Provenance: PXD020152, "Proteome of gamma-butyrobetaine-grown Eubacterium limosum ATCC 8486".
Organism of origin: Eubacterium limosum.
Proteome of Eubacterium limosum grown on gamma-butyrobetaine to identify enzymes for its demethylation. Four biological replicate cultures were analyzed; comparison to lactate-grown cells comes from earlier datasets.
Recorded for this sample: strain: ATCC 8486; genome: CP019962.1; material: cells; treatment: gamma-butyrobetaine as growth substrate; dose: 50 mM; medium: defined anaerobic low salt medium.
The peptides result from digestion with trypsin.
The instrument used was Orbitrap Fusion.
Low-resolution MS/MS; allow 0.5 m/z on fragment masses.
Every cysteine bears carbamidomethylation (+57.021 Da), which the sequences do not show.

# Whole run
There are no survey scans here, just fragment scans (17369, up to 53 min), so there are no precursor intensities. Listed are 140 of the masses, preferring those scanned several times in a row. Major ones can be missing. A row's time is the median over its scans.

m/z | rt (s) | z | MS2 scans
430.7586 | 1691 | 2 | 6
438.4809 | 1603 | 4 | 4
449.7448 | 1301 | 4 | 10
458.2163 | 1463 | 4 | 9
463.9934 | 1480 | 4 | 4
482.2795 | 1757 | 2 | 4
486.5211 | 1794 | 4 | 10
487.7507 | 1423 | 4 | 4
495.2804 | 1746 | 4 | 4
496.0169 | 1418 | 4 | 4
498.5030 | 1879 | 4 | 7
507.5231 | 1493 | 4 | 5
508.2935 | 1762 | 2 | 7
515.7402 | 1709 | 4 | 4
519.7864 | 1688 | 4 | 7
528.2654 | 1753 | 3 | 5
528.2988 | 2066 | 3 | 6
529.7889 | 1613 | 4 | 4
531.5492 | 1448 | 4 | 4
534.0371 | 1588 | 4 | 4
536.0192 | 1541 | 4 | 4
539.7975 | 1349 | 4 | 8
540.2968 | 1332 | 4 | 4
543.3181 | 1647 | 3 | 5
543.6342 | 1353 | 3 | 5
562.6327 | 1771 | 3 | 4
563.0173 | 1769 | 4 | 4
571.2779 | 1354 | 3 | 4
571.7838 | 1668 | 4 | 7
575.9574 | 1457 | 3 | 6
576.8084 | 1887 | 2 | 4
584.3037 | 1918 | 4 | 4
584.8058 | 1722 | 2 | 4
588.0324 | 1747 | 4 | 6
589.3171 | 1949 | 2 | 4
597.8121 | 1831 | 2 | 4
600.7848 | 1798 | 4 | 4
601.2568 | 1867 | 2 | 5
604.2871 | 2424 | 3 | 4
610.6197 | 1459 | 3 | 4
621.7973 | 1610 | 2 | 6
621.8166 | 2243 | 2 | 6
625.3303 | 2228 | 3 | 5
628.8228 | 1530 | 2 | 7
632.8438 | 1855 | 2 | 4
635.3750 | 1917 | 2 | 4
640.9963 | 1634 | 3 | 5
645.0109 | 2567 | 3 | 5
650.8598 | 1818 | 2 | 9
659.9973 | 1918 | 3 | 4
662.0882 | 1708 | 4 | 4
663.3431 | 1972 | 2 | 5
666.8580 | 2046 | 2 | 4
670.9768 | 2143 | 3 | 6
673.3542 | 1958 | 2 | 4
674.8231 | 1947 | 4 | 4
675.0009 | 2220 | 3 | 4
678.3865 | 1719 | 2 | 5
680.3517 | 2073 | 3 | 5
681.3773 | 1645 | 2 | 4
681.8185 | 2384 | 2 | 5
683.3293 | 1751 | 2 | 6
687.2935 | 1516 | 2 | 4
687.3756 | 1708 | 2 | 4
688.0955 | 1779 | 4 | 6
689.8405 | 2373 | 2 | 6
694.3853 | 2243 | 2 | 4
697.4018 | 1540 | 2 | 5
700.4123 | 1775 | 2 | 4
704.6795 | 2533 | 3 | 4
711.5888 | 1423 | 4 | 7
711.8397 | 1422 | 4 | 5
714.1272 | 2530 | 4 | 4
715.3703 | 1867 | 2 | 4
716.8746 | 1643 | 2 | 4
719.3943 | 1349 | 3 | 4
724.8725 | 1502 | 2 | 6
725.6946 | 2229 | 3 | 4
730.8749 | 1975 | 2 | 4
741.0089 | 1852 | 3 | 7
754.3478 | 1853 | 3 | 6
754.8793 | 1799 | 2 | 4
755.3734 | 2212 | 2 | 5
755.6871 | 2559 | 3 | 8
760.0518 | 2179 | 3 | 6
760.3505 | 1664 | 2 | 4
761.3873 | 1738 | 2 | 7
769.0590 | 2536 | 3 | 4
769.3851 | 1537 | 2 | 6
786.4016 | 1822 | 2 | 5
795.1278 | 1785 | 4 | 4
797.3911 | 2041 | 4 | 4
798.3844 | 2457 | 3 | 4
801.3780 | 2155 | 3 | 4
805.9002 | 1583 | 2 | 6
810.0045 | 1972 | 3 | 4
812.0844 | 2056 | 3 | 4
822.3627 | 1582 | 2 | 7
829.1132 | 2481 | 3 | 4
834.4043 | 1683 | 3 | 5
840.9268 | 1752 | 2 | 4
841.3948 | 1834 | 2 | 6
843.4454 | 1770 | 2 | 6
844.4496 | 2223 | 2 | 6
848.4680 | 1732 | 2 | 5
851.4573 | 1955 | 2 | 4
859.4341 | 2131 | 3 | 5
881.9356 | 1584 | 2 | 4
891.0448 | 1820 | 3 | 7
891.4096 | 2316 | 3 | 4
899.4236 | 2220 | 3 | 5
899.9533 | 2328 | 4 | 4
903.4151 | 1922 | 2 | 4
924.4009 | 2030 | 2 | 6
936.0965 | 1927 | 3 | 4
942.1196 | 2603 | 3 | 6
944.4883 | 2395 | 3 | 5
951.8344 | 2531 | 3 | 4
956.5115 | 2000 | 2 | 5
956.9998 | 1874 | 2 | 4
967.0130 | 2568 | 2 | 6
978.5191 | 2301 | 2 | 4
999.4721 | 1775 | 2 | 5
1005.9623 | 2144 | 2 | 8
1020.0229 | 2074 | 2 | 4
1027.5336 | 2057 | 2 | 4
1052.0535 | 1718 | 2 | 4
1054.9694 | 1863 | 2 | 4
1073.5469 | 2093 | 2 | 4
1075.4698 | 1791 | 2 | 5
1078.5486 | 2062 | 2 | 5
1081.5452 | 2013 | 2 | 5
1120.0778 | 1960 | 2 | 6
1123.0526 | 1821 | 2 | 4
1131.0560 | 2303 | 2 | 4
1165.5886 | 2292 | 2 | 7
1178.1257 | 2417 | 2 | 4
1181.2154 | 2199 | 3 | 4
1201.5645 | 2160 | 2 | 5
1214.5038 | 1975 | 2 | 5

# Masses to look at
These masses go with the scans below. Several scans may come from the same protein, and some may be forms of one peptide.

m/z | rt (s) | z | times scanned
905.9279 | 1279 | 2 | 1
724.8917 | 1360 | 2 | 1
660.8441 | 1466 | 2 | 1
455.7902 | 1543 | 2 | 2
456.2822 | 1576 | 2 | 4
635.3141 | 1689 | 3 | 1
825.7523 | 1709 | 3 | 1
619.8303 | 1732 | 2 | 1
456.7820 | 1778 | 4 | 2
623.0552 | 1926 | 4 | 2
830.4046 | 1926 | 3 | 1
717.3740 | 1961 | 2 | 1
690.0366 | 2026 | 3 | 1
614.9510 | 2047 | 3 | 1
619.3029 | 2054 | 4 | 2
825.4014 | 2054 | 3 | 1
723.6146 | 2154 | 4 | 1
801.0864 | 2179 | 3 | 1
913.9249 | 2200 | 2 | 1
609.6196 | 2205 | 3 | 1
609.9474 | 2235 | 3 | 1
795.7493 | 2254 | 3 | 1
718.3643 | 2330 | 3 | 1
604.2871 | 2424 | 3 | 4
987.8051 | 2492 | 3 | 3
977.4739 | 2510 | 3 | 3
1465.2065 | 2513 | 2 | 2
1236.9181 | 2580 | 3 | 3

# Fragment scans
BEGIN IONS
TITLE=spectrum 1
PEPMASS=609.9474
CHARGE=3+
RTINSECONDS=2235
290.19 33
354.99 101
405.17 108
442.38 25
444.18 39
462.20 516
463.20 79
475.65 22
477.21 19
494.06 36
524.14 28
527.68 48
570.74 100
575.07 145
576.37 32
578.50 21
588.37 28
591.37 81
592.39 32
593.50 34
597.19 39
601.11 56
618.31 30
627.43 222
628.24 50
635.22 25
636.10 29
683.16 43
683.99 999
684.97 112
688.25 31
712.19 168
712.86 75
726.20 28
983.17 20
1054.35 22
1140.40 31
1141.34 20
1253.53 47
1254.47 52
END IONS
Candidate: DMM(ox)GAIFATDALLGN(deam)DR - 0.45; alternatively DM(ox)MGAIFATDALLGN(deam)DR - 0.40
Localization is not certain.
Protein: Methylcorrinoid:tetrahydrofolate methyltransferase (mtqA, P0DX08)
Identified fragments for the first candidate: 290.19 is y2, 405.17 is y3, 462.20 is y4, 688.25 is y6, 597.19 is y11^2, 635.22 is b6, 1140.40 is b11, 570.74 is b11^2, 1253.53 is b12, 627.43 is b12^2, 683.99 is b13^2, 712.19 is b14^2, 444.18 is y4-H2O, 588.37 is y11-H2O^2, 463.20 is y4 13C, 1141.34 is b11 13C

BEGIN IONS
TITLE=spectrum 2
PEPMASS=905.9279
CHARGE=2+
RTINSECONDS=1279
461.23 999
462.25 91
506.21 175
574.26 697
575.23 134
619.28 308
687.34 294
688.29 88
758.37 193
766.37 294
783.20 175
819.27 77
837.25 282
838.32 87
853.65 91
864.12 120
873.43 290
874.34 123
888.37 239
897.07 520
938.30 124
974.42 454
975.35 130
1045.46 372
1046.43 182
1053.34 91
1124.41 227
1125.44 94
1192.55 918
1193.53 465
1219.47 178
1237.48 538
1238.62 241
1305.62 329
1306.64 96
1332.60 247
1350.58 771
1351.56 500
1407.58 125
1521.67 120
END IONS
Candidate: DMMGAIFATDALLGNDR - 0.99
Protein: Methylcorrinoid:tetrahydrofolate methyltransferase (mtqA, P0DX08)
Identified fragments: 461.23 is y4, 574.26 is y5, 687.34 is y6, 758.37 is y7, 873.43 is y8, 974.42 is y9, 1045.46 is y10, 1192.55 is y11, 1305.62 is y12, 506.21 is b5, 619.28 is b6, 766.37 is b7, 837.25 is b8, 938.30 is b9, 1053.34 is b10, 1124.41 is b11, 1237.48 is b12, 1350.58 is b13, 1407.58 is b14, 1521.67 is b15, 819.27 is b8-H2O, 1219.47 is b12-H2O, 1332.60 is b13-H2O, 897.07 is prec-H2O^2, 462.25 is y4 13C, 575.23 is y5 13C, 688.29 is y6 13C, 838.32 is b8 13C, 874.34 is y8 13C, 975.35 is y9 13C, 1046.43 is y10 13C, 1125.44 is b11 13C, 1193.53 is y11 13C, 1238.62 is b12 13C, 1306.64 is y12 13C, 1351.56 is b13 13C

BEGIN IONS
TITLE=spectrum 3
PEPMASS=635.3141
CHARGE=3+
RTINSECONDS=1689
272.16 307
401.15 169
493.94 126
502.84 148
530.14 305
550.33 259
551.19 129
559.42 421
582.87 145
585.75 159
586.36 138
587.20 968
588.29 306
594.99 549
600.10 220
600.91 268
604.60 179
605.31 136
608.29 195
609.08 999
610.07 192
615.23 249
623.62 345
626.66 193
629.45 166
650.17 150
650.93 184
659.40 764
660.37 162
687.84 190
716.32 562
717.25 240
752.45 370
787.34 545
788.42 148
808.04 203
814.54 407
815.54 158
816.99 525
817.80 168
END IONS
Candidate: IYLSHMGTTLAEGEEPR - 0.99
Protein: Secondary thiamine-phosphate synthase enzyme YjbQ (B2M23_00690, A0AAC9W1R0)
Identified fragments: 272.16 is y2, 401.15 is y3, 530.14 is y4, 587.20 is y5, 716.32 is y6, 787.34 is y7, 814.54 is y15^2, 502.84 is b9^2, 559.42 is b10^2, 594.99 is b11^2, 659.40 is b12^2, 687.84 is b13^2, 752.45 is b14^2, 816.99 is b15^2, 493.94 is b9-H2O^2, 550.33 is b10-H2O^2, 585.75 is b11-H2O^2, 808.04 is b15-H2O^2, 629.45 is prec-H2O^3, 588.29 is y5 13C, 717.25 is y6 13C, 788.42 is y7 13C

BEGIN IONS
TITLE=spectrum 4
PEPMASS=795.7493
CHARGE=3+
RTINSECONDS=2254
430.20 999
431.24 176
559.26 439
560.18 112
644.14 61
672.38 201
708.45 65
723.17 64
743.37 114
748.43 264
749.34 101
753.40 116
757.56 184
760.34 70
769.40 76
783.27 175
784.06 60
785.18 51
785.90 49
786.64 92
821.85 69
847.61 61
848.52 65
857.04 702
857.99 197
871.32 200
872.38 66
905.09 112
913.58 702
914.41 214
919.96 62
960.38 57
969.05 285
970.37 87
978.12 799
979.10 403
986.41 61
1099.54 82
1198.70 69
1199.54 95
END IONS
Candidate: VIESQSVDQIVDTVQALEPGTR via the M+1 peak - 0.90
Protein: UvrABC system protein A (uvrA, A0A6N3D3I6)
Identified fragments: 430.20 is y4, 559.26 is y5, 672.38 is y6, 970.37 is y9, 986.41 is b9, 1099.54 is b10, 1198.70 is b11, 757.56 is b14^2, 857.04 is b16^2, 913.58 is b17^2, 978.12 is b18^2, 748.43 is b14-H2O^2, 969.05 is b18-H2O^2, 743.37 is y7 or b7, 871.32 is y8 or y16^2, 431.24 is y4 13C, 560.18 is y5 13C

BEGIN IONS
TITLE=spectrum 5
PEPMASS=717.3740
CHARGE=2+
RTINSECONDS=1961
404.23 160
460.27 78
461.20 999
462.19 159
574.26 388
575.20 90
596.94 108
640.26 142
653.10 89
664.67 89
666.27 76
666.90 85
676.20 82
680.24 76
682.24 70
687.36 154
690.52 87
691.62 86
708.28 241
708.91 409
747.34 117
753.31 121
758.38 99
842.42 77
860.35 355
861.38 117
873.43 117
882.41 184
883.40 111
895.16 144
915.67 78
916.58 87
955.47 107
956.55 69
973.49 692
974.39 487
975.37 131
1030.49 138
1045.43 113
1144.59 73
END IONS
Compared with scan 2, this peptide measures about 377.11 Da lighter. Shared peaks include that scan's y4, y5, y6, y7, y8 and y10. Moved by the same mass: scan 2's b8 to 460.27 (b5 here), b10 to 676.20 (b7 here), b11 to 747.34 (b8 here), b12 to 860.35 (b9 here), b13 to 973.49 (b10 here).
Candidate: GAIFATDALLGNDR - 0.99
Protein: Methylcorrinoid:tetrahydrofolate methyltransferase (mtqA, P0DX08)
Identified fragments: 404.23 is y3, 461.20 is y4, 574.26 is y5, 687.36 is y6, 758.38 is y7, 873.43 is y8, 1045.43 is y10, 596.94 is y11^2, 460.27 is b5, 676.20 is b7, 747.34 is b8, 860.35 is b9, 973.49 is b10, 1030.49 is b11, 1144.59 is b12, 842.42 is b9-H2O, 955.47 is b10-H2O, 708.28 is prec-H2O^2, 462.19 is y4 13C, 575.20 is y5 13C, 861.38 is b9 13C

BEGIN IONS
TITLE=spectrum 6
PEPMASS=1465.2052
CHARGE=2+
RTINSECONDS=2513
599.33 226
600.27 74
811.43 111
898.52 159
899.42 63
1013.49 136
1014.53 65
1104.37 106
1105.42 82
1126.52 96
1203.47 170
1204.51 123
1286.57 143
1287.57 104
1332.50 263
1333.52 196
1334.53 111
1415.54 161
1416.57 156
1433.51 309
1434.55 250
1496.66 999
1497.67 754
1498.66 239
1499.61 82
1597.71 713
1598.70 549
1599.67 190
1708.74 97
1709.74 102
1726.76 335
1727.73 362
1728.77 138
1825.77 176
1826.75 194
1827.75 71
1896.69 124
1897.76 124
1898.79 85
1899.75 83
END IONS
Candidate: WMMDIVQEAVETPLCIDSPDPEILK - 0.90
Protein: Methylcorrinoid:tetrahydrofolate methyltransferase (mtqA, P0DX08)
Identified fragments: 599.33 is y5, 811.43 is y7, 898.52 is y8, 1013.49 is y9, 1126.52 is y10, 1286.57 is y11, 1496.66 is y13, 1597.71 is y14, 1726.76 is y15, 1825.77 is y16, 1104.37 is b9, 1203.47 is b10, 1332.50 is b11, 1433.51 is b12, 1708.74 is y15-H2O, 1415.54 is b12-H2O, 600.27 is y5 13C, 899.42 is y8 13C, 1014.53 is y9 13C, 1105.42 is b9 13C, 1204.51 is b10 13C, 1287.57 is y11 13C, 1333.52 is b11 13C, 1434.55 is b12 13C, 1497.67 is y13 13C, 1598.70 is y14 13C, 1727.73 is y15 13C, 1826.75 is y16 13C

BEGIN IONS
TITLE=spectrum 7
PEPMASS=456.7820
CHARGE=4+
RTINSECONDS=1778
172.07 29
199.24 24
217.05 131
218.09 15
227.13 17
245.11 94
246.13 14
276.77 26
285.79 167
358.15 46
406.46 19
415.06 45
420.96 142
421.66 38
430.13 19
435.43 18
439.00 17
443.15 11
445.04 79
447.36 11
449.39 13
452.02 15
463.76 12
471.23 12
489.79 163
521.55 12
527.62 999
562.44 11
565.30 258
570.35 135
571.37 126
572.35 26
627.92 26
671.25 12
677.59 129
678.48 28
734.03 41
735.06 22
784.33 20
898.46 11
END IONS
Candidate: MIIIGEKLN(deam)GAIPVVKK - 0.95
Protein: Methylcorrinoid:tetrahydrofolate methyltransferase (mtqA, P0DX08)
Identified fragments: 570.35 is y5, 285.79 is y5^2, 677.59 is y13^2, 734.03 is y14^2, 489.79 is y14^3, 527.62 is y15^3, 565.30 is y16^3, 245.11 is b2, 358.15 is b3, 627.92 is b12^2, 217.05 is a2

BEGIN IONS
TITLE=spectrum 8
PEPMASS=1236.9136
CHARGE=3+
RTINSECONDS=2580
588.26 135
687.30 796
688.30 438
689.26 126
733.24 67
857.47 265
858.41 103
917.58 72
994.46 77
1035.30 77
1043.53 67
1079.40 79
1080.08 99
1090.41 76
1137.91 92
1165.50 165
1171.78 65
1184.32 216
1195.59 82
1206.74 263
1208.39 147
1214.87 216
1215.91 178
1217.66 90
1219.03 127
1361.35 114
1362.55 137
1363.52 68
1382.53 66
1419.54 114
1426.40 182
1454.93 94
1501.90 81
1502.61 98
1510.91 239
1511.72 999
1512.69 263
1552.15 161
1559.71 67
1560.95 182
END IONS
Candidate: M(ox)DVLLPLFDDADPTWELVAMTCDN(deam)AGIPNTVEK via the M+1 peak - 0.70; alternatively M(ox)DVLLPLFDDADPTWELVAMTCDNAGIPN(deam)TVEK via the M+1 peak - 0.20
Protein: Methylcorrinoid:tetrahydrofolate methyltransferase (mtqA, P0DX08)
Identified fragments for the first candidate: 687.30 is y6, 857.47 is y8, 1043.53 is y10, 1419.54 is y13, 917.58 is y17^2, 1382.53 is y25^2, 1560.95 is y28^2, 588.26 is b5, 1559.71 is b14, 994.46 is b17^2, 1079.40 is b19^2, 1195.59 is b21^2, 1426.40 is b25^2, 1454.93 is b26^2, 1165.50 is y21-NH3^2 or y21-H2O^2, 1552.15 is y28-NH3^2 or y28-H2O^2, 688.30 is y6 13C, 858.41 is y8 13C

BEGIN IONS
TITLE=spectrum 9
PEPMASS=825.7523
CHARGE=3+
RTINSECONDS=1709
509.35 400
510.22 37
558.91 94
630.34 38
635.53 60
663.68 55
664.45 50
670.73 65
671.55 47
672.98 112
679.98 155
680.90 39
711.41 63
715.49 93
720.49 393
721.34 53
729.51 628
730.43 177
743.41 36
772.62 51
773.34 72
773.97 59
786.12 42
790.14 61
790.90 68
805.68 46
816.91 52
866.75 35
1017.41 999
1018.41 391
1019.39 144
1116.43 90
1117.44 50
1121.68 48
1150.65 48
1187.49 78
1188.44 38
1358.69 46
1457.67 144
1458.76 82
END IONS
Candidate: none found

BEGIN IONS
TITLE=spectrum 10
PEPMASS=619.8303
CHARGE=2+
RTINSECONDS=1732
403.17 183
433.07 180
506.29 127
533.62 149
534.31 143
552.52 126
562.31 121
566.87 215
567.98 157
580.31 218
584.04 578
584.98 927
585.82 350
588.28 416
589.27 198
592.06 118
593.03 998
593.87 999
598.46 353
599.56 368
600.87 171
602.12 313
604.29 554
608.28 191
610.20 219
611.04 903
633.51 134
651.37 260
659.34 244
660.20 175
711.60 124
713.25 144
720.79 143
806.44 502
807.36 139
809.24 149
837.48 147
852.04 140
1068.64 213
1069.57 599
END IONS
Candidate: TAFLFAGQGAQK - 0.90
Protein: Malonyl CoA-acyl carrier protein transacylase (B2M23_15225, A0AAC9W453)
Identified fragments: 403.17 is y4, 588.28 is y6, 659.34 is y7, 806.44 is y8, 580.31 is b5, 651.37 is b6, 562.31 is b5-H2O, 611.04 is prec-H2O^2, 589.27 is y6 13C, 807.36 is y8 13C

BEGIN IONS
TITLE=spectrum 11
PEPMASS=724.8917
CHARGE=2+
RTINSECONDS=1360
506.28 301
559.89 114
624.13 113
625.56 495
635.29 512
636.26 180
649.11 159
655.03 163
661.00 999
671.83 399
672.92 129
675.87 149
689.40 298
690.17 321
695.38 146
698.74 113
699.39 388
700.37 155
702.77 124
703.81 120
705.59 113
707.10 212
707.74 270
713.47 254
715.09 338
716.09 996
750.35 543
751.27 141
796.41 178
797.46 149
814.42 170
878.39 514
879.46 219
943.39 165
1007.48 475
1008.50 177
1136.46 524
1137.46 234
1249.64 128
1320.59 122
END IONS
Candidate: KAIEEKDEAFIR - 0.99
Protein: Methylcorrinoid:tetrahydrofolate methyltransferase (mtqA, P0DX08)
Identified fragments: 506.28 is y4, 635.29 is y5, 750.35 is y6, 878.39 is y7, 1007.48 is y8, 1136.46 is y9, 1249.64 is y10, 625.56 is y10^2, 1320.59 is y11, 661.00 is y11^2, 699.39 is b6, 814.42 is b7, 943.39 is b8, 559.89 is y9-H2O^2, 796.41 is b7-H2O, 716.09 is prec-H2O^2, 636.26 is y5 13C, 700.37 is b6 13C, 751.27 is y6 13C, 879.46 is y7 13C, 1008.50 is y8 13C, 1137.46 is y9 13C

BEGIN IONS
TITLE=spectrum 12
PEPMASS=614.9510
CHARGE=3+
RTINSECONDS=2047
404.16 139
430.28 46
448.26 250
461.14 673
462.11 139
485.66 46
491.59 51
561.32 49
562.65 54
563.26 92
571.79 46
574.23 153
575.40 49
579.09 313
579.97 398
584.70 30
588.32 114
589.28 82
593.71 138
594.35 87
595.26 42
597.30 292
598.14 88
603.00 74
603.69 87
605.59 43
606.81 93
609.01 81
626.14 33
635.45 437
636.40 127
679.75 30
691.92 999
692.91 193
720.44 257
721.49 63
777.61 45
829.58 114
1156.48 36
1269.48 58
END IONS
Relative to scan 2, this peptide measures about 31.99 Da heavier. Shared peaks include scan 2's y4 and y5. Shifted by that mass: that scan's b11 to 1156.48, b12 to 1269.48.
Candidate: DM(ox)M(ox)GAIFATDALLGNDR - 0.90
Protein: Methylcorrinoid:tetrahydrofolate methyltransferase (mtqA, P0DX08)
Identified fragments: 404.16 is y3, 461.14 is y4, 574.23 is y5, 597.30 is y11^2, 485.66 is b9^2, 1156.48 is b11, 579.09 is b11^2, 1269.48 is b12, 635.45 is b12^2, 691.92 is b13^2, 720.44 is b14^2, 777.61 is b15^2, 679.75 is y13-H2O^2, 626.14 is b12-H2O^2, 609.01 is prec-H2O^3, 462.11 is y4 13C, 575.40 is y5 13C

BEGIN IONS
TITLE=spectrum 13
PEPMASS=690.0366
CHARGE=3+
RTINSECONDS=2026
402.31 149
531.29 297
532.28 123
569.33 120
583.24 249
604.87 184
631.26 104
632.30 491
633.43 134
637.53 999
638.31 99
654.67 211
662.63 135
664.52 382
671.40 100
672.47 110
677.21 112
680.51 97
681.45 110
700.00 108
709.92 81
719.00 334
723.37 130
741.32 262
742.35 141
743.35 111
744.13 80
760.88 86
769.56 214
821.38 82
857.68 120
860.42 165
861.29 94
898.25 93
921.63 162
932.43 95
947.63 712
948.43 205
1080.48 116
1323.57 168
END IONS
Candidate: IIEAGVSAPEGLADITEQVR - 0.99
Protein: Secondary thiamine-phosphate synthase enzyme YjbQ (B2M23_00690, A0AAC9W1R0)
Identified fragments: 402.31 is y3, 531.29 is y4, 632.30 is y5, 860.42 is y7, 664.52 is y12^2, 700.00 is y13^2, 821.38 is y16^2, 921.63 is y18^2, 583.24 is b6, 741.32 is b8, 569.33 is b12^2, 604.87 is b13^2, 1323.57 is b14, 662.63 is b14^2, 719.00 is b15^2, 769.56 is b16^2, 898.25 is b18^2, 947.63 is b19^2, 723.37 is b8-H2O, 709.92 is b15-H2O^2, 532.28 is y4 13C, 633.43 is y5 13C, 742.35 is b8 13C, 861.29 is y7 13C

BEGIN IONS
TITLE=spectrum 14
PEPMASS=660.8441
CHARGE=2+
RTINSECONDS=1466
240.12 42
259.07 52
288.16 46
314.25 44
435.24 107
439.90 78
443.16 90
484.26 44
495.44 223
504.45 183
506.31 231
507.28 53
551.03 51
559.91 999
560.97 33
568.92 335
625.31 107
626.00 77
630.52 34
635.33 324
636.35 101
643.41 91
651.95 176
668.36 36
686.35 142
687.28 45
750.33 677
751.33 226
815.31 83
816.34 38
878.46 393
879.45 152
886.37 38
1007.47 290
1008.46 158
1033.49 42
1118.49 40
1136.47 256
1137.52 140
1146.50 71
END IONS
Compared with scan 11, this peptide measures about 128.10 Da lighter. Recurring here: that scan's y4, y5, y6, y7, y8, y9 and y10^2. Shifted by that mass: that scan's b7 to 686.35 (b6 here), b8 to 815.31 (b7 here).
Candidate: AIEEKDEAFIR - 0.99
Protein: Methylcorrinoid:tetrahydrofolate methyltransferase (mtqA, P0DX08)
Identified fragments: 288.16 is y2, 435.24 is y3, 506.31 is y4, 635.33 is y5, 750.33 is y6, 878.46 is y7, 439.90 is y7^2, 1007.47 is y8, 504.45 is y8^2, 1136.47 is y9, 568.92 is y9^2, 625.31 is y10^2, 314.25 is b3, 443.16 is b4, 686.35 is b6, 815.31 is b7, 886.37 is b8, 1033.49 is b9, 1146.50 is b10, 495.44 is y8-H2O^2, 559.91 is y9-H2O^2, 668.36 is b6-H2O, 651.95 is prec-H2O^2, 507.28 is y4 13C, 636.35 is y5 13C, 687.28 is b6 13C, 751.33 is y6 13C, 816.34 is b7 13C, 879.45 is y7 13C, 1008.46 is y8 13C, 1137.52 is y9 13C

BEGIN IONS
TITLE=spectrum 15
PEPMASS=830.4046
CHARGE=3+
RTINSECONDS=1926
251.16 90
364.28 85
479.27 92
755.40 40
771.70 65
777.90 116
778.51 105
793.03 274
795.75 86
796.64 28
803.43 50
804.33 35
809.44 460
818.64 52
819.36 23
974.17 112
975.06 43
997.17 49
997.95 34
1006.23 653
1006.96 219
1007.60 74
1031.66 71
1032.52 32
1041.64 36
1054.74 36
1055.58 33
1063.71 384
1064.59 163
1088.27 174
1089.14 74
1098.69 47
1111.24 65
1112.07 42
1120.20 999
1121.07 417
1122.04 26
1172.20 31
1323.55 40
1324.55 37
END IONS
Candidate: IHIDPCVM(ox)ALSTENHSFLNFK - 0.90
Protein: Methylcorrinoid:tetrahydrofolate methyltransferase (mtqA, P0DX08)
Identified fragments: 755.40 is y6, 1323.55 is y11, 1006.23 is y17^2, 1063.71 is y18^2, 1120.20 is y19^2, 793.03 is y20^3, 251.16 is b2, 364.28 is b3, 479.27 is b4, 1041.64 is b18^2, 1098.69 is b19^2, 1172.20 is b20^2, 997.17 is y17-H2O^2, 1324.55 is y11 13C

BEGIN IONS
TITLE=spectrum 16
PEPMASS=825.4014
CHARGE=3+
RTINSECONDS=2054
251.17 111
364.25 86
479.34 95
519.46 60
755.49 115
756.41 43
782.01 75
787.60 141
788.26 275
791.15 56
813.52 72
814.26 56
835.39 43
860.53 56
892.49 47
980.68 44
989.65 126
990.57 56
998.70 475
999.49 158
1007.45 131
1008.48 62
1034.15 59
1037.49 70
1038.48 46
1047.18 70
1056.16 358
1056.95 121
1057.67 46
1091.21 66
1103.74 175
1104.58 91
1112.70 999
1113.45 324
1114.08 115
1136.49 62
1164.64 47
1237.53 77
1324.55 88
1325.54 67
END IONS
Relative to scan 15, the neutral mass is about 15.01 Da lighter. Recurring here: that scan's b2, b3, b4 and y6. Shifted by that mass, divided by the ion's charge: scan 15's b18^2 to 1034.15, b19^2 to 1091.21, b20^2 to 1164.64, y17^2 to 998.70, y18^2 to 1056.16.
Candidate: IHIDPCVMALSTEN(deam)HSFLNFK - 0.90
Protein: Methylcorrinoid:tetrahydrofolate methyltransferase (mtqA, P0DX08)
Identified fragments: 755.49 is y6, 892.49 is y7, 1007.45 is y8, 1136.49 is y9, 1324.55 is y11, 998.70 is y17^2, 1056.16 is y18^2, 1112.70 is y19^2, 251.17 is b2, 364.25 is b3, 479.34 is b4, 835.39 is b7, 1037.49 is b9, 519.46 is b9^2, 860.53 is b15^2, 1034.15 is b18^2, 1091.21 is b19^2, 1164.64 is b20^2, 1047.18 is y18-H2O^2, 1103.74 is y19-H2O^2, 989.65 is y17-H2O^2 or y8-H2O, 756.41 is y6 13C, 1008.48 is y8 13C, 1038.48 is b9 13C, 1325.54 is y11 13C

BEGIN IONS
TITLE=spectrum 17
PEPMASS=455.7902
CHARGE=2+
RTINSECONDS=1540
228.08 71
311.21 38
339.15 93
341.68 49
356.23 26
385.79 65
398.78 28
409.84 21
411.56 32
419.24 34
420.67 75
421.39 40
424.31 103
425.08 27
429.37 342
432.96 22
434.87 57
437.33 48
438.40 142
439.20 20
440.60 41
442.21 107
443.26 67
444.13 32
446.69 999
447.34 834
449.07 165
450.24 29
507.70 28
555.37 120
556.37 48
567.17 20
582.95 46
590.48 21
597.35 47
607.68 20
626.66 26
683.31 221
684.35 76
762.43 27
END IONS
Candidate: LNGAIPVVK - 0.99
Protein: Methylcorrinoid:tetrahydrofolate methyltransferase (mtqA, P0DX08)
Identified fragments: 442.21 is y4, 555.37 is y5, 683.31 is y7, 356.23 is b4, 424.31 is y4-H2O, 339.15 is b4-NH3, 446.69 is prec-H2O^2, 556.37 is y5 13C, 684.35 is y7 13C

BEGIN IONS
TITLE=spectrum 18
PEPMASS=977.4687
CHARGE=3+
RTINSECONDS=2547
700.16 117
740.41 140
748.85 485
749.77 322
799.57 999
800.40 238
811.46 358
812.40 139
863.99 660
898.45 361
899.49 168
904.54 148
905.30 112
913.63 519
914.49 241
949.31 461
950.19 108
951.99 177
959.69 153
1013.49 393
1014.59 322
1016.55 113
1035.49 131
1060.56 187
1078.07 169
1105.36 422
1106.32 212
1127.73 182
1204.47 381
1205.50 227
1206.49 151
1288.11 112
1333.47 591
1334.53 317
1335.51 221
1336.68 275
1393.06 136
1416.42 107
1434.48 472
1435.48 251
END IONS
Relative to scan 6, this peptide measures about 0.99 Da heavier. The peaks in common include that scan's y7, y8 and y9.
Candidate: WMMDIVQ(deam)EAVETPLCIDSPDPEILK - 0.95
Protein: Methylcorrinoid:tetrahydrofolate methyltransferase (mtqA, P0DX08)
Identified fragments: 811.46 is y7, 898.45 is y8, 1013.49 is y9, 700.16 is y12^2, 748.85 is y13^2, 799.57 is y14^2, 863.99 is y15^2, 913.63 is y16^2, 949.31 is y17^2, 1078.07 is y19^2, 1127.73 is y20^2, 1105.36 is b9, 1204.47 is b10, 1333.47 is b11, 1434.48 is b12, 959.69 is b16^2, 1060.56 is b18^2, 1393.06 is b24^2, 904.54 is y16-H2O^2, 812.40 is y7 13C, 899.49 is y8 13C, 1014.59 is y9 13C, 1106.32 is b9 13C, 1205.50 is b10 13C, 1334.53 is b11 13C, 1435.48 is b12 13C

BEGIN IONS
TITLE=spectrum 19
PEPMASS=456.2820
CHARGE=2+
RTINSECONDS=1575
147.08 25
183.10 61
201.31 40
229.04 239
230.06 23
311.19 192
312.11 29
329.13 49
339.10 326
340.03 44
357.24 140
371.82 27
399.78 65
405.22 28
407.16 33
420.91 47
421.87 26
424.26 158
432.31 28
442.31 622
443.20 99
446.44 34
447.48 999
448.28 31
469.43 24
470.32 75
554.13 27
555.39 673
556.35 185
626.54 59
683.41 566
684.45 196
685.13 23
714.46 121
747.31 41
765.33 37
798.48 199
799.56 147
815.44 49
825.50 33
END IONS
Compared with scan 17, this peptide measures about 0.98 Da heavier. Shared peaks include scan 17's y4, y5 and y7.
Candidate: LN(deam)GAIPVVK - 0.99
Protein: Methylcorrinoid:tetrahydrofolate methyltransferase (mtqA, P0DX08)
Identified fragments: 147.08 is y1, 442.31 is y4, 555.39 is y5, 626.54 is y6, 683.41 is y7, 798.48 is y8, 399.78 is y8^2, 229.04 is b2, 357.24 is b4, 470.32 is b5, 765.33 is b8, 424.26 is y4-H2O, 339.10 is b4-H2O, 447.48 is prec-H2O^2, 443.20 is y4 13C, 556.35 is y5 13C, 684.45 is y7 13C

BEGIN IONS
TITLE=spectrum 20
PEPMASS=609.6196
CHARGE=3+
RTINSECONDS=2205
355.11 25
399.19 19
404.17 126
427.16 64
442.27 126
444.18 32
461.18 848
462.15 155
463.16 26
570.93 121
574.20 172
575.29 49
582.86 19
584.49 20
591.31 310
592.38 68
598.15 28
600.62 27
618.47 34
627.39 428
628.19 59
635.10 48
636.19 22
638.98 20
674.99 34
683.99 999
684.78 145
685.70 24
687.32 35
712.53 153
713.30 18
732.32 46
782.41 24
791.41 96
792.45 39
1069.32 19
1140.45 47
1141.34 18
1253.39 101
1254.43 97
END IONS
Candidate: DMM(ox)GAIFATDALLGNDR - 0.45; alternatively DM(ox)MGAIFATDALLGNDR - 0.40
Localization is not certain.
Protein: Methylcorrinoid:tetrahydrofolate methyltransferase (mtqA, P0DX08)
Identified fragments for the first candidate: 404.17 is y3, 461.18 is y4, 574.20 is y5, 687.32 is y6, 635.10 is b6, 427.16 is b8^2, 1069.32 is b10, 1140.45 is b11, 570.93 is b11^2, 1253.39 is b12, 627.39 is b12^2, 683.99 is b13^2, 712.53 is b14^2, 444.18 is y4-NH3, 618.47 is b12-H2O^2, 674.99 is b13-H2O^2, 462.15 is y4 13C, 575.29 is y5 13C, 636.19 is b6 13C, 1141.34 is b11 13C, 1254.43 is b12 13C

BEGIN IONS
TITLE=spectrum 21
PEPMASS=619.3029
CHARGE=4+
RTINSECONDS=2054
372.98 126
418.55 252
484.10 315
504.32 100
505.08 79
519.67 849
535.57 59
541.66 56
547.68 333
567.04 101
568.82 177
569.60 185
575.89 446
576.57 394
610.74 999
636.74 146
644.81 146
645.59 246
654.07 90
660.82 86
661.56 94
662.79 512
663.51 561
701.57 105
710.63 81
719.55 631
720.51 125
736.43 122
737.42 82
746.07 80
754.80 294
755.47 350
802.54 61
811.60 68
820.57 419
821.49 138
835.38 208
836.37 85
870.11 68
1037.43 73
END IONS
Same neutral mass as scan 16, at another charge and at about the same time. Recurring here: scan 16's b7, b9, b9^2 and y6.
Candidate: IHIDPCVMALSTEN(deam)HSFLNFK - 0.70; alternatively IHIDPCVMALSTENHSFLN(deam)FK - 0.10; alternatively other - 0.20
Localization is not certain.
Protein: Methylcorrinoid:tetrahydrofolate methyltransferase (mtqA, P0DX08)
Identified fragments for the first candidate: 755.47 is y6, 568.82 is y9^2, 662.79 is y11^2, 719.55 is y12^2, 754.80 is y13^2, 820.57 is y14^2, 547.68 is y14^3, 870.11 is y15^2, 736.43 is b6, 835.38 is b7, 418.55 is b7^2, 484.10 is b8^2, 1037.43 is b9, 519.67 is b9^2, 575.89 is b10^2, 654.07 is y11-H2O^2, 710.63 is y12-H2O^2, 746.07 is y13-H2O^2, 811.60 is y14-H2O^2, 567.04 is b10-H2O^2, 504.32 is y4-NH3 or y8^2, 836.37 is b7 13C

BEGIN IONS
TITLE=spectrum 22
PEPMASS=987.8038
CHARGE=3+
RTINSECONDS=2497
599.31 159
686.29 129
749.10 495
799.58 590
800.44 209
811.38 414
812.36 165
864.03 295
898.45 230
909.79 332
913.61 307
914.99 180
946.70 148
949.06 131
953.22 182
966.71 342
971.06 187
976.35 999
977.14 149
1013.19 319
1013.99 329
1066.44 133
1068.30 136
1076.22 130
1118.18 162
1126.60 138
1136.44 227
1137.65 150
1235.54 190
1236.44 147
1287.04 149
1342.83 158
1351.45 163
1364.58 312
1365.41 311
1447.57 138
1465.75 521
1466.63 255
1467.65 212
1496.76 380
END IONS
Relative to scan 6, the neutral mass is about 31.99 Da heavier. Recurring here: scan 6's y5, y7, y8, y10 and y13. Shifted by that mass: scan 6's b9 to 1136.44, b10 to 1235.54, b11 to 1364.58, b12 to 1465.75.
Candidate: WM(ox)M(ox)DIVQEAVETPLCIDSPDPEILK - 0.90
Protein: Methylcorrinoid:tetrahydrofolate methyltransferase (mtqA, P0DX08)
Identified fragments: 599.31 is y5, 811.38 is y7, 898.45 is y8, 1126.60 is y10, 1496.76 is y13, 749.10 is y13^2, 799.58 is y14^2, 864.03 is y15^2, 913.61 is y16^2, 949.06 is y17^2, 1013.99 is y18^2, 1136.44 is b9, 1235.54 is b10, 1364.58 is b11, 1465.75 is b12, 1076.22 is b18^2, 1351.45 is b23^2, 1118.18 is y20-H2O^2, 1447.57 is b12-H2O, 1342.83 is b23-H2O^2, 812.36 is y7 13C, 1236.44 is b10 13C, 1365.41 is b11 13C, 1466.63 is b12 13C

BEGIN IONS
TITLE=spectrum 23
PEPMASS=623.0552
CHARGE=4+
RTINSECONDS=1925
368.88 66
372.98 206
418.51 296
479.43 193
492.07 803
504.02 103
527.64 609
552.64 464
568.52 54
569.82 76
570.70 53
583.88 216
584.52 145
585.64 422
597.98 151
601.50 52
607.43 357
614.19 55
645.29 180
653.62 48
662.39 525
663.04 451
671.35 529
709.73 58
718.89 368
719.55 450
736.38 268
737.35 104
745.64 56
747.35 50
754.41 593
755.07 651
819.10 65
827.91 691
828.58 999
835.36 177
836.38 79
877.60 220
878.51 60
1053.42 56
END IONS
Candidate: IHIDPCVM(ox)ALSTENHSFLNFK - 0.99
Protein: Methylcorrinoid:tetrahydrofolate methyltransferase (mtqA, P0DX08)
Identified fragments: 504.02 is y8^2, 568.52 is y9^2, 662.39 is y11^2, 718.89 is y12^2, 754.41 is y13^2, 827.91 is y14^2, 552.64 is y14^3, 877.60 is y15^2, 585.64 is y15^3, 671.35 is y17^3, 747.35 is y19^3, 479.43 is b4, 736.38 is b6, 368.88 is b6^2, 835.36 is b7, 418.51 is b7^2, 492.07 is b8^2, 1053.42 is b9, 527.64 is b9^2, 583.88 is b10^2, 819.10 is y14-H2O^2, 737.35 is b6 13C, 836.38 is b7 13C

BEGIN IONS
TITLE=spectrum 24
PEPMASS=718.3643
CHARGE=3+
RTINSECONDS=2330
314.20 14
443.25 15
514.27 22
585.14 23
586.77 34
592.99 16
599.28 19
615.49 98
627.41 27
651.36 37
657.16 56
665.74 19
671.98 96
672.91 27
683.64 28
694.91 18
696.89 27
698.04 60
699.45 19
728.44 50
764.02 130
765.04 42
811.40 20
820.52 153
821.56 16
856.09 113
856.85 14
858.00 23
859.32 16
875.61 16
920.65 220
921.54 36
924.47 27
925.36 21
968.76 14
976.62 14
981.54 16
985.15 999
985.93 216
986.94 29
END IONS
Candidate: AIEEAIALIGQ(deam)ADEHLMEAK - 0.75; alternatively other - 0.25
Protein: Zinc transporter (PTZ04_04285, A0ABT5UKL9), if the peptide is right
Identified fragments: 586.77 is y10^2, 615.49 is y11^2, 671.98 is y12^2, 764.02 is y14^2, 820.52 is y15^2, 856.09 is y16^2, 920.65 is y17^2, 985.15 is y18^2, 657.16 is y18^3, 514.27 is b5, 627.41 is b6, 924.47 is b9, 981.54 is b10

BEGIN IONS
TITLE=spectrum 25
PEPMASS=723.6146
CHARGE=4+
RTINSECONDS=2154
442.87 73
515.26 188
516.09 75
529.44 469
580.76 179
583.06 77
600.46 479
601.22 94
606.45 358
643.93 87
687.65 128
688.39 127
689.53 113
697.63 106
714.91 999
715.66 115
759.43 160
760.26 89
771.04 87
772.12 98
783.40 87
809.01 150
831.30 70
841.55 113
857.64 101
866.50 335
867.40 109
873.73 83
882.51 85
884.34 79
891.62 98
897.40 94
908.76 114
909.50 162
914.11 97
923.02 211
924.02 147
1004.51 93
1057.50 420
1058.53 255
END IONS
Candidate: AIAQAEAGATYIDVCAGTAPEIELESLK - 0.90
Protein: Methylcorrinoid:tetrahydrofolate methyltransferase (mtqA, P0DX08)
Identified fragments: 831.30 is y7, 1057.50 is y9, 529.44 is y9^2, 643.93 is y12^2, 759.43 is y14^2, 809.01 is y15^2, 866.50 is y16^2, 923.02 is y17^2, 1004.51 is y18^2, 783.40 is b9, 884.34 is b10, 442.87 is b10^2, 882.51 is b18^2, 1058.53 is y9 13C

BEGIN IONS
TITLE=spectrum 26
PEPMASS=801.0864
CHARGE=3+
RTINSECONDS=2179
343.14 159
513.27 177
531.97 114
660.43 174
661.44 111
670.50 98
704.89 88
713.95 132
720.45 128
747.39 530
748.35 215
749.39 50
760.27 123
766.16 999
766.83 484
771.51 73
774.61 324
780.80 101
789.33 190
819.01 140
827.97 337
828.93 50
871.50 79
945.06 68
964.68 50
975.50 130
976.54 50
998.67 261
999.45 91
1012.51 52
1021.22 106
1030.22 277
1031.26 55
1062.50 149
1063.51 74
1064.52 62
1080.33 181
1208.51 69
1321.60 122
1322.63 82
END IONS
Candidate: EIYPDIHITSGLSN(deam)ISFGLPAR - 0.90
Protein: Methylcorrinoid:tetrahydrofolate methyltransferase (mtqA, P0DX08)
Identified fragments: 343.14 is y3, 513.27 is y5, 747.39 is y7, 975.50 is y9, 1062.50 is y10, 531.97 is y10^2, 998.67 is y19^2, 1080.33 is y20^2, 720.45 is y20^3, 670.50 is b12^2, 713.95 is b13^2, 771.51 is b14^2, 827.97 is b15^2, 871.50 is b16^2, 945.06 is b17^2, 1030.22 is b19^2, 1208.51 is b11-H2O, 1321.60 is b12-H2O, 704.89 is b13-H2O^2, 819.01 is b15-H2O^2, 964.68 is b18-H2O^2, 1021.22 is b19-H2O^2, 660.43 is y6 or y13^2, 748.35 is y7 13C, 976.54 is y9 13C, 1063.51 is y10 13C, 1322.63 is b12-H2O 13C

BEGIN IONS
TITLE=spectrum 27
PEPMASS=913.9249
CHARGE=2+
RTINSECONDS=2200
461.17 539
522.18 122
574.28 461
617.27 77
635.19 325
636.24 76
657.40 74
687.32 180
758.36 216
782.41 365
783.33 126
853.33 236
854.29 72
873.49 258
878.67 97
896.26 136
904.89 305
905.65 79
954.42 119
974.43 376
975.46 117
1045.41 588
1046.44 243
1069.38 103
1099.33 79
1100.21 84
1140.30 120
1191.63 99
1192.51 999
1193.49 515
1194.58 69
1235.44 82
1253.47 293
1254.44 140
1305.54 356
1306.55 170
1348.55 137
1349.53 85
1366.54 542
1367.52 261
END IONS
Relative to scan 12, the neutral mass is about 16.00 Da lighter. Recurring here: scan 12's y4 and y5. Shifted by that mass: that scan's b11 to 1140.30, b12 to 1253.47.
Candidate: DM(ox)MGAIFATDALLGNDR - 0.75; alternatively DMM(ox)GAIFATDALLGNDR - 0.25
Localization is not certain.
Protein: Methylcorrinoid:tetrahydrofolate methyltransferase (mtqA, P0DX08)
Identified fragments for the first candidate: 461.17 is y4, 574.28 is y5, 687.32 is y6, 758.36 is y7, 873.49 is y8, 974.43 is y9, 1045.41 is y10, 1192.51 is y11, 1305.54 is y12, 522.18 is b5, 635.19 is b6, 782.41 is b7, 853.33 is b8, 954.42 is b9, 1069.38 is b10, 1140.30 is b11, 1253.47 is b12, 1366.54 is b13, 617.27 is b6-H2O, 1235.44 is b12-H2O, 1348.55 is b13-H2O, 904.89 is prec-H2O^2, 636.24 is b6 13C, 783.33 is b7 13C, 854.29 is b8 13C, 975.46 is y9 13C, 1046.44 is y10 13C, 1193.49 is y11 13C, 1254.44 is b12 13C, 1306.55 is y12 13C, 1349.53 is b13-H2O 13C, 1367.52 is b13 13C

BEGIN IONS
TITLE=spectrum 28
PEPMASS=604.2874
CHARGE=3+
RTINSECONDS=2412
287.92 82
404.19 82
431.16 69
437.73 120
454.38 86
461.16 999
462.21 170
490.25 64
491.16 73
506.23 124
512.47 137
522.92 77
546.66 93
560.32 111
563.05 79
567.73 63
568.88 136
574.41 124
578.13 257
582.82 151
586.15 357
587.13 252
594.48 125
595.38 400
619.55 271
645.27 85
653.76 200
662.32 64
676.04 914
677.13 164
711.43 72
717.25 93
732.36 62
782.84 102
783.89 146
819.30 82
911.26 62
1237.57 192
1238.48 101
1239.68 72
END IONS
The same neutral mass as scan 2, in a different charge state, but 19 min later. Shared peaks include that scan's b5, b12, y4 and y5.
Candidate: DMMGAIFATDALLGNDR - 0.99
Protein: Methylcorrinoid:tetrahydrofolate methyltransferase (mtqA, P0DX08)
Identified fragments: 404.19 is y3, 461.16 is y4, 574.41 is y5, 287.92 is y5^2, 653.76 is y12^2, 717.25 is y14^2, 782.84 is y15^2, 506.23 is b5, 563.05 is b11^2, 1237.57 is b12, 619.55 is b12^2, 676.04 is b13^2, 819.30 is b16^2 or b8-H2O, 462.21 is y4 13C, 1238.48 is b12 13C

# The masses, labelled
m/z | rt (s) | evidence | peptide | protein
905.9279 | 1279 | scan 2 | DMMGAIFATDALLGNDR | mtqA
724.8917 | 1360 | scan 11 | KAIEEKDEAFIR | mtqA
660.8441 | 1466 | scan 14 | AIEEKDEAFIR | mtqA
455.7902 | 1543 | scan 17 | LNGAIPVVK | mtqA
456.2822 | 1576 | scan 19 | LN(deam)GAIPVVK | mtqA
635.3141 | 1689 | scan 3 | IYLSHMGTTLAEGEEPR | Secondary thiamine-phosphate synthase enzyme YjbQ (A0AAC9W1R0)
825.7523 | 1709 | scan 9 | unlabelled | -
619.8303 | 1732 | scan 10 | TAFLFAGQGAQK | Malonyl CoA-acyl carrier protein transacylase (A0AAC9W453)
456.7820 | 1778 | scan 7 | MIIIGEKLN(deam)GAIPVVKK | mtqA
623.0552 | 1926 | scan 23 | IHIDPCVM(ox)ALSTENHSFLNFK | mtqA
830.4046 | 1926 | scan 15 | IHIDPCVM(ox)ALSTENHSFLNFK | mtqA
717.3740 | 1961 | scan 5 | GAIFATDALLGNDR | mtqA
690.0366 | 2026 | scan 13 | IIEAGVSAPEGLADITEQVR | Secondary thiamine-phosphate synthase enzyme YjbQ (A0AAC9W1R0)
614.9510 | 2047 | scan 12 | DM(ox)M(ox)GAIFATDALLGNDR | mtqA
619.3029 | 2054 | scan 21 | IHIDPCVMALSTEN(deam)HSFLNFK (site uncertain) | mtqA
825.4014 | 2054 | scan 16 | IHIDPCVMALSTEN(deam)HSFLNFK | mtqA
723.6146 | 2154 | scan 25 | AIAQAEAGATYIDVCAGTAPEIELESLK | mtqA
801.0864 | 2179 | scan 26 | EIYPDIHITSGLSN(deam)ISFGLPAR | mtqA
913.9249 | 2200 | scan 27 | DM(ox)MGAIFATDALLGNDR (site uncertain) | mtqA
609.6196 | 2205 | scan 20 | DMM(ox)GAIFATDALLGNDR (site uncertain) | mtqA
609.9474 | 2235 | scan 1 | DMM(ox)GAIFATDALLGN(deam)DR (site uncertain) | mtqA
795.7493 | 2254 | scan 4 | VIESQSVDQIVDTVQALEPGTR via the M+1 peak | uvrA
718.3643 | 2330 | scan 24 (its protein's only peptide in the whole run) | AIEEAIALIGQ(deam)ADEHLMEAK (uncertain) | Zinc transporter (A0ABT5UKL9), if the peptide is right (rests on one peptide)
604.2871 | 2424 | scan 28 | DMMGAIFATDALLGNDR | mtqA
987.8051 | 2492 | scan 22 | WM(ox)M(ox)DIVQEAVETPLCIDSPDPEILK | mtqA
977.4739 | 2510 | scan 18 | WMMDIVQ(deam)EAVETPLCIDSPDPEILK | mtqA
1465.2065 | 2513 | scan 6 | WMMDIVQEAVETPLCIDSPDPEILK | mtqA
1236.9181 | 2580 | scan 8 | M(ox)DVLLPLFDDADPTWELVAMTCDN(deam)AGIPNTVEK via the M+1 peak (uncertain) | mtqA

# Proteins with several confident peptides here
- Scans 1, 2, 5, 6, 7, 8, 11, 12, 14, 15, 16, 17, 18, 19, 20, 21, 22, 23, 25, 26, 27 and 28: 11 peptides of Methylcorrinoid:tetrahydrofolate methyltransferase (mtqA, P0DX08). These scans cover residues 1-28, 31-83, 105-137, 159-179, 187-208 and 235-251 of its 271 residues.
- Scans 3 and 13: 2 peptides of Secondary thiamine-phosphate synthase enzyme YjbQ (B2M23_00690, A0AAC9W1R0). These scans cover residues 3-22 and 124-140 of its 199 residues.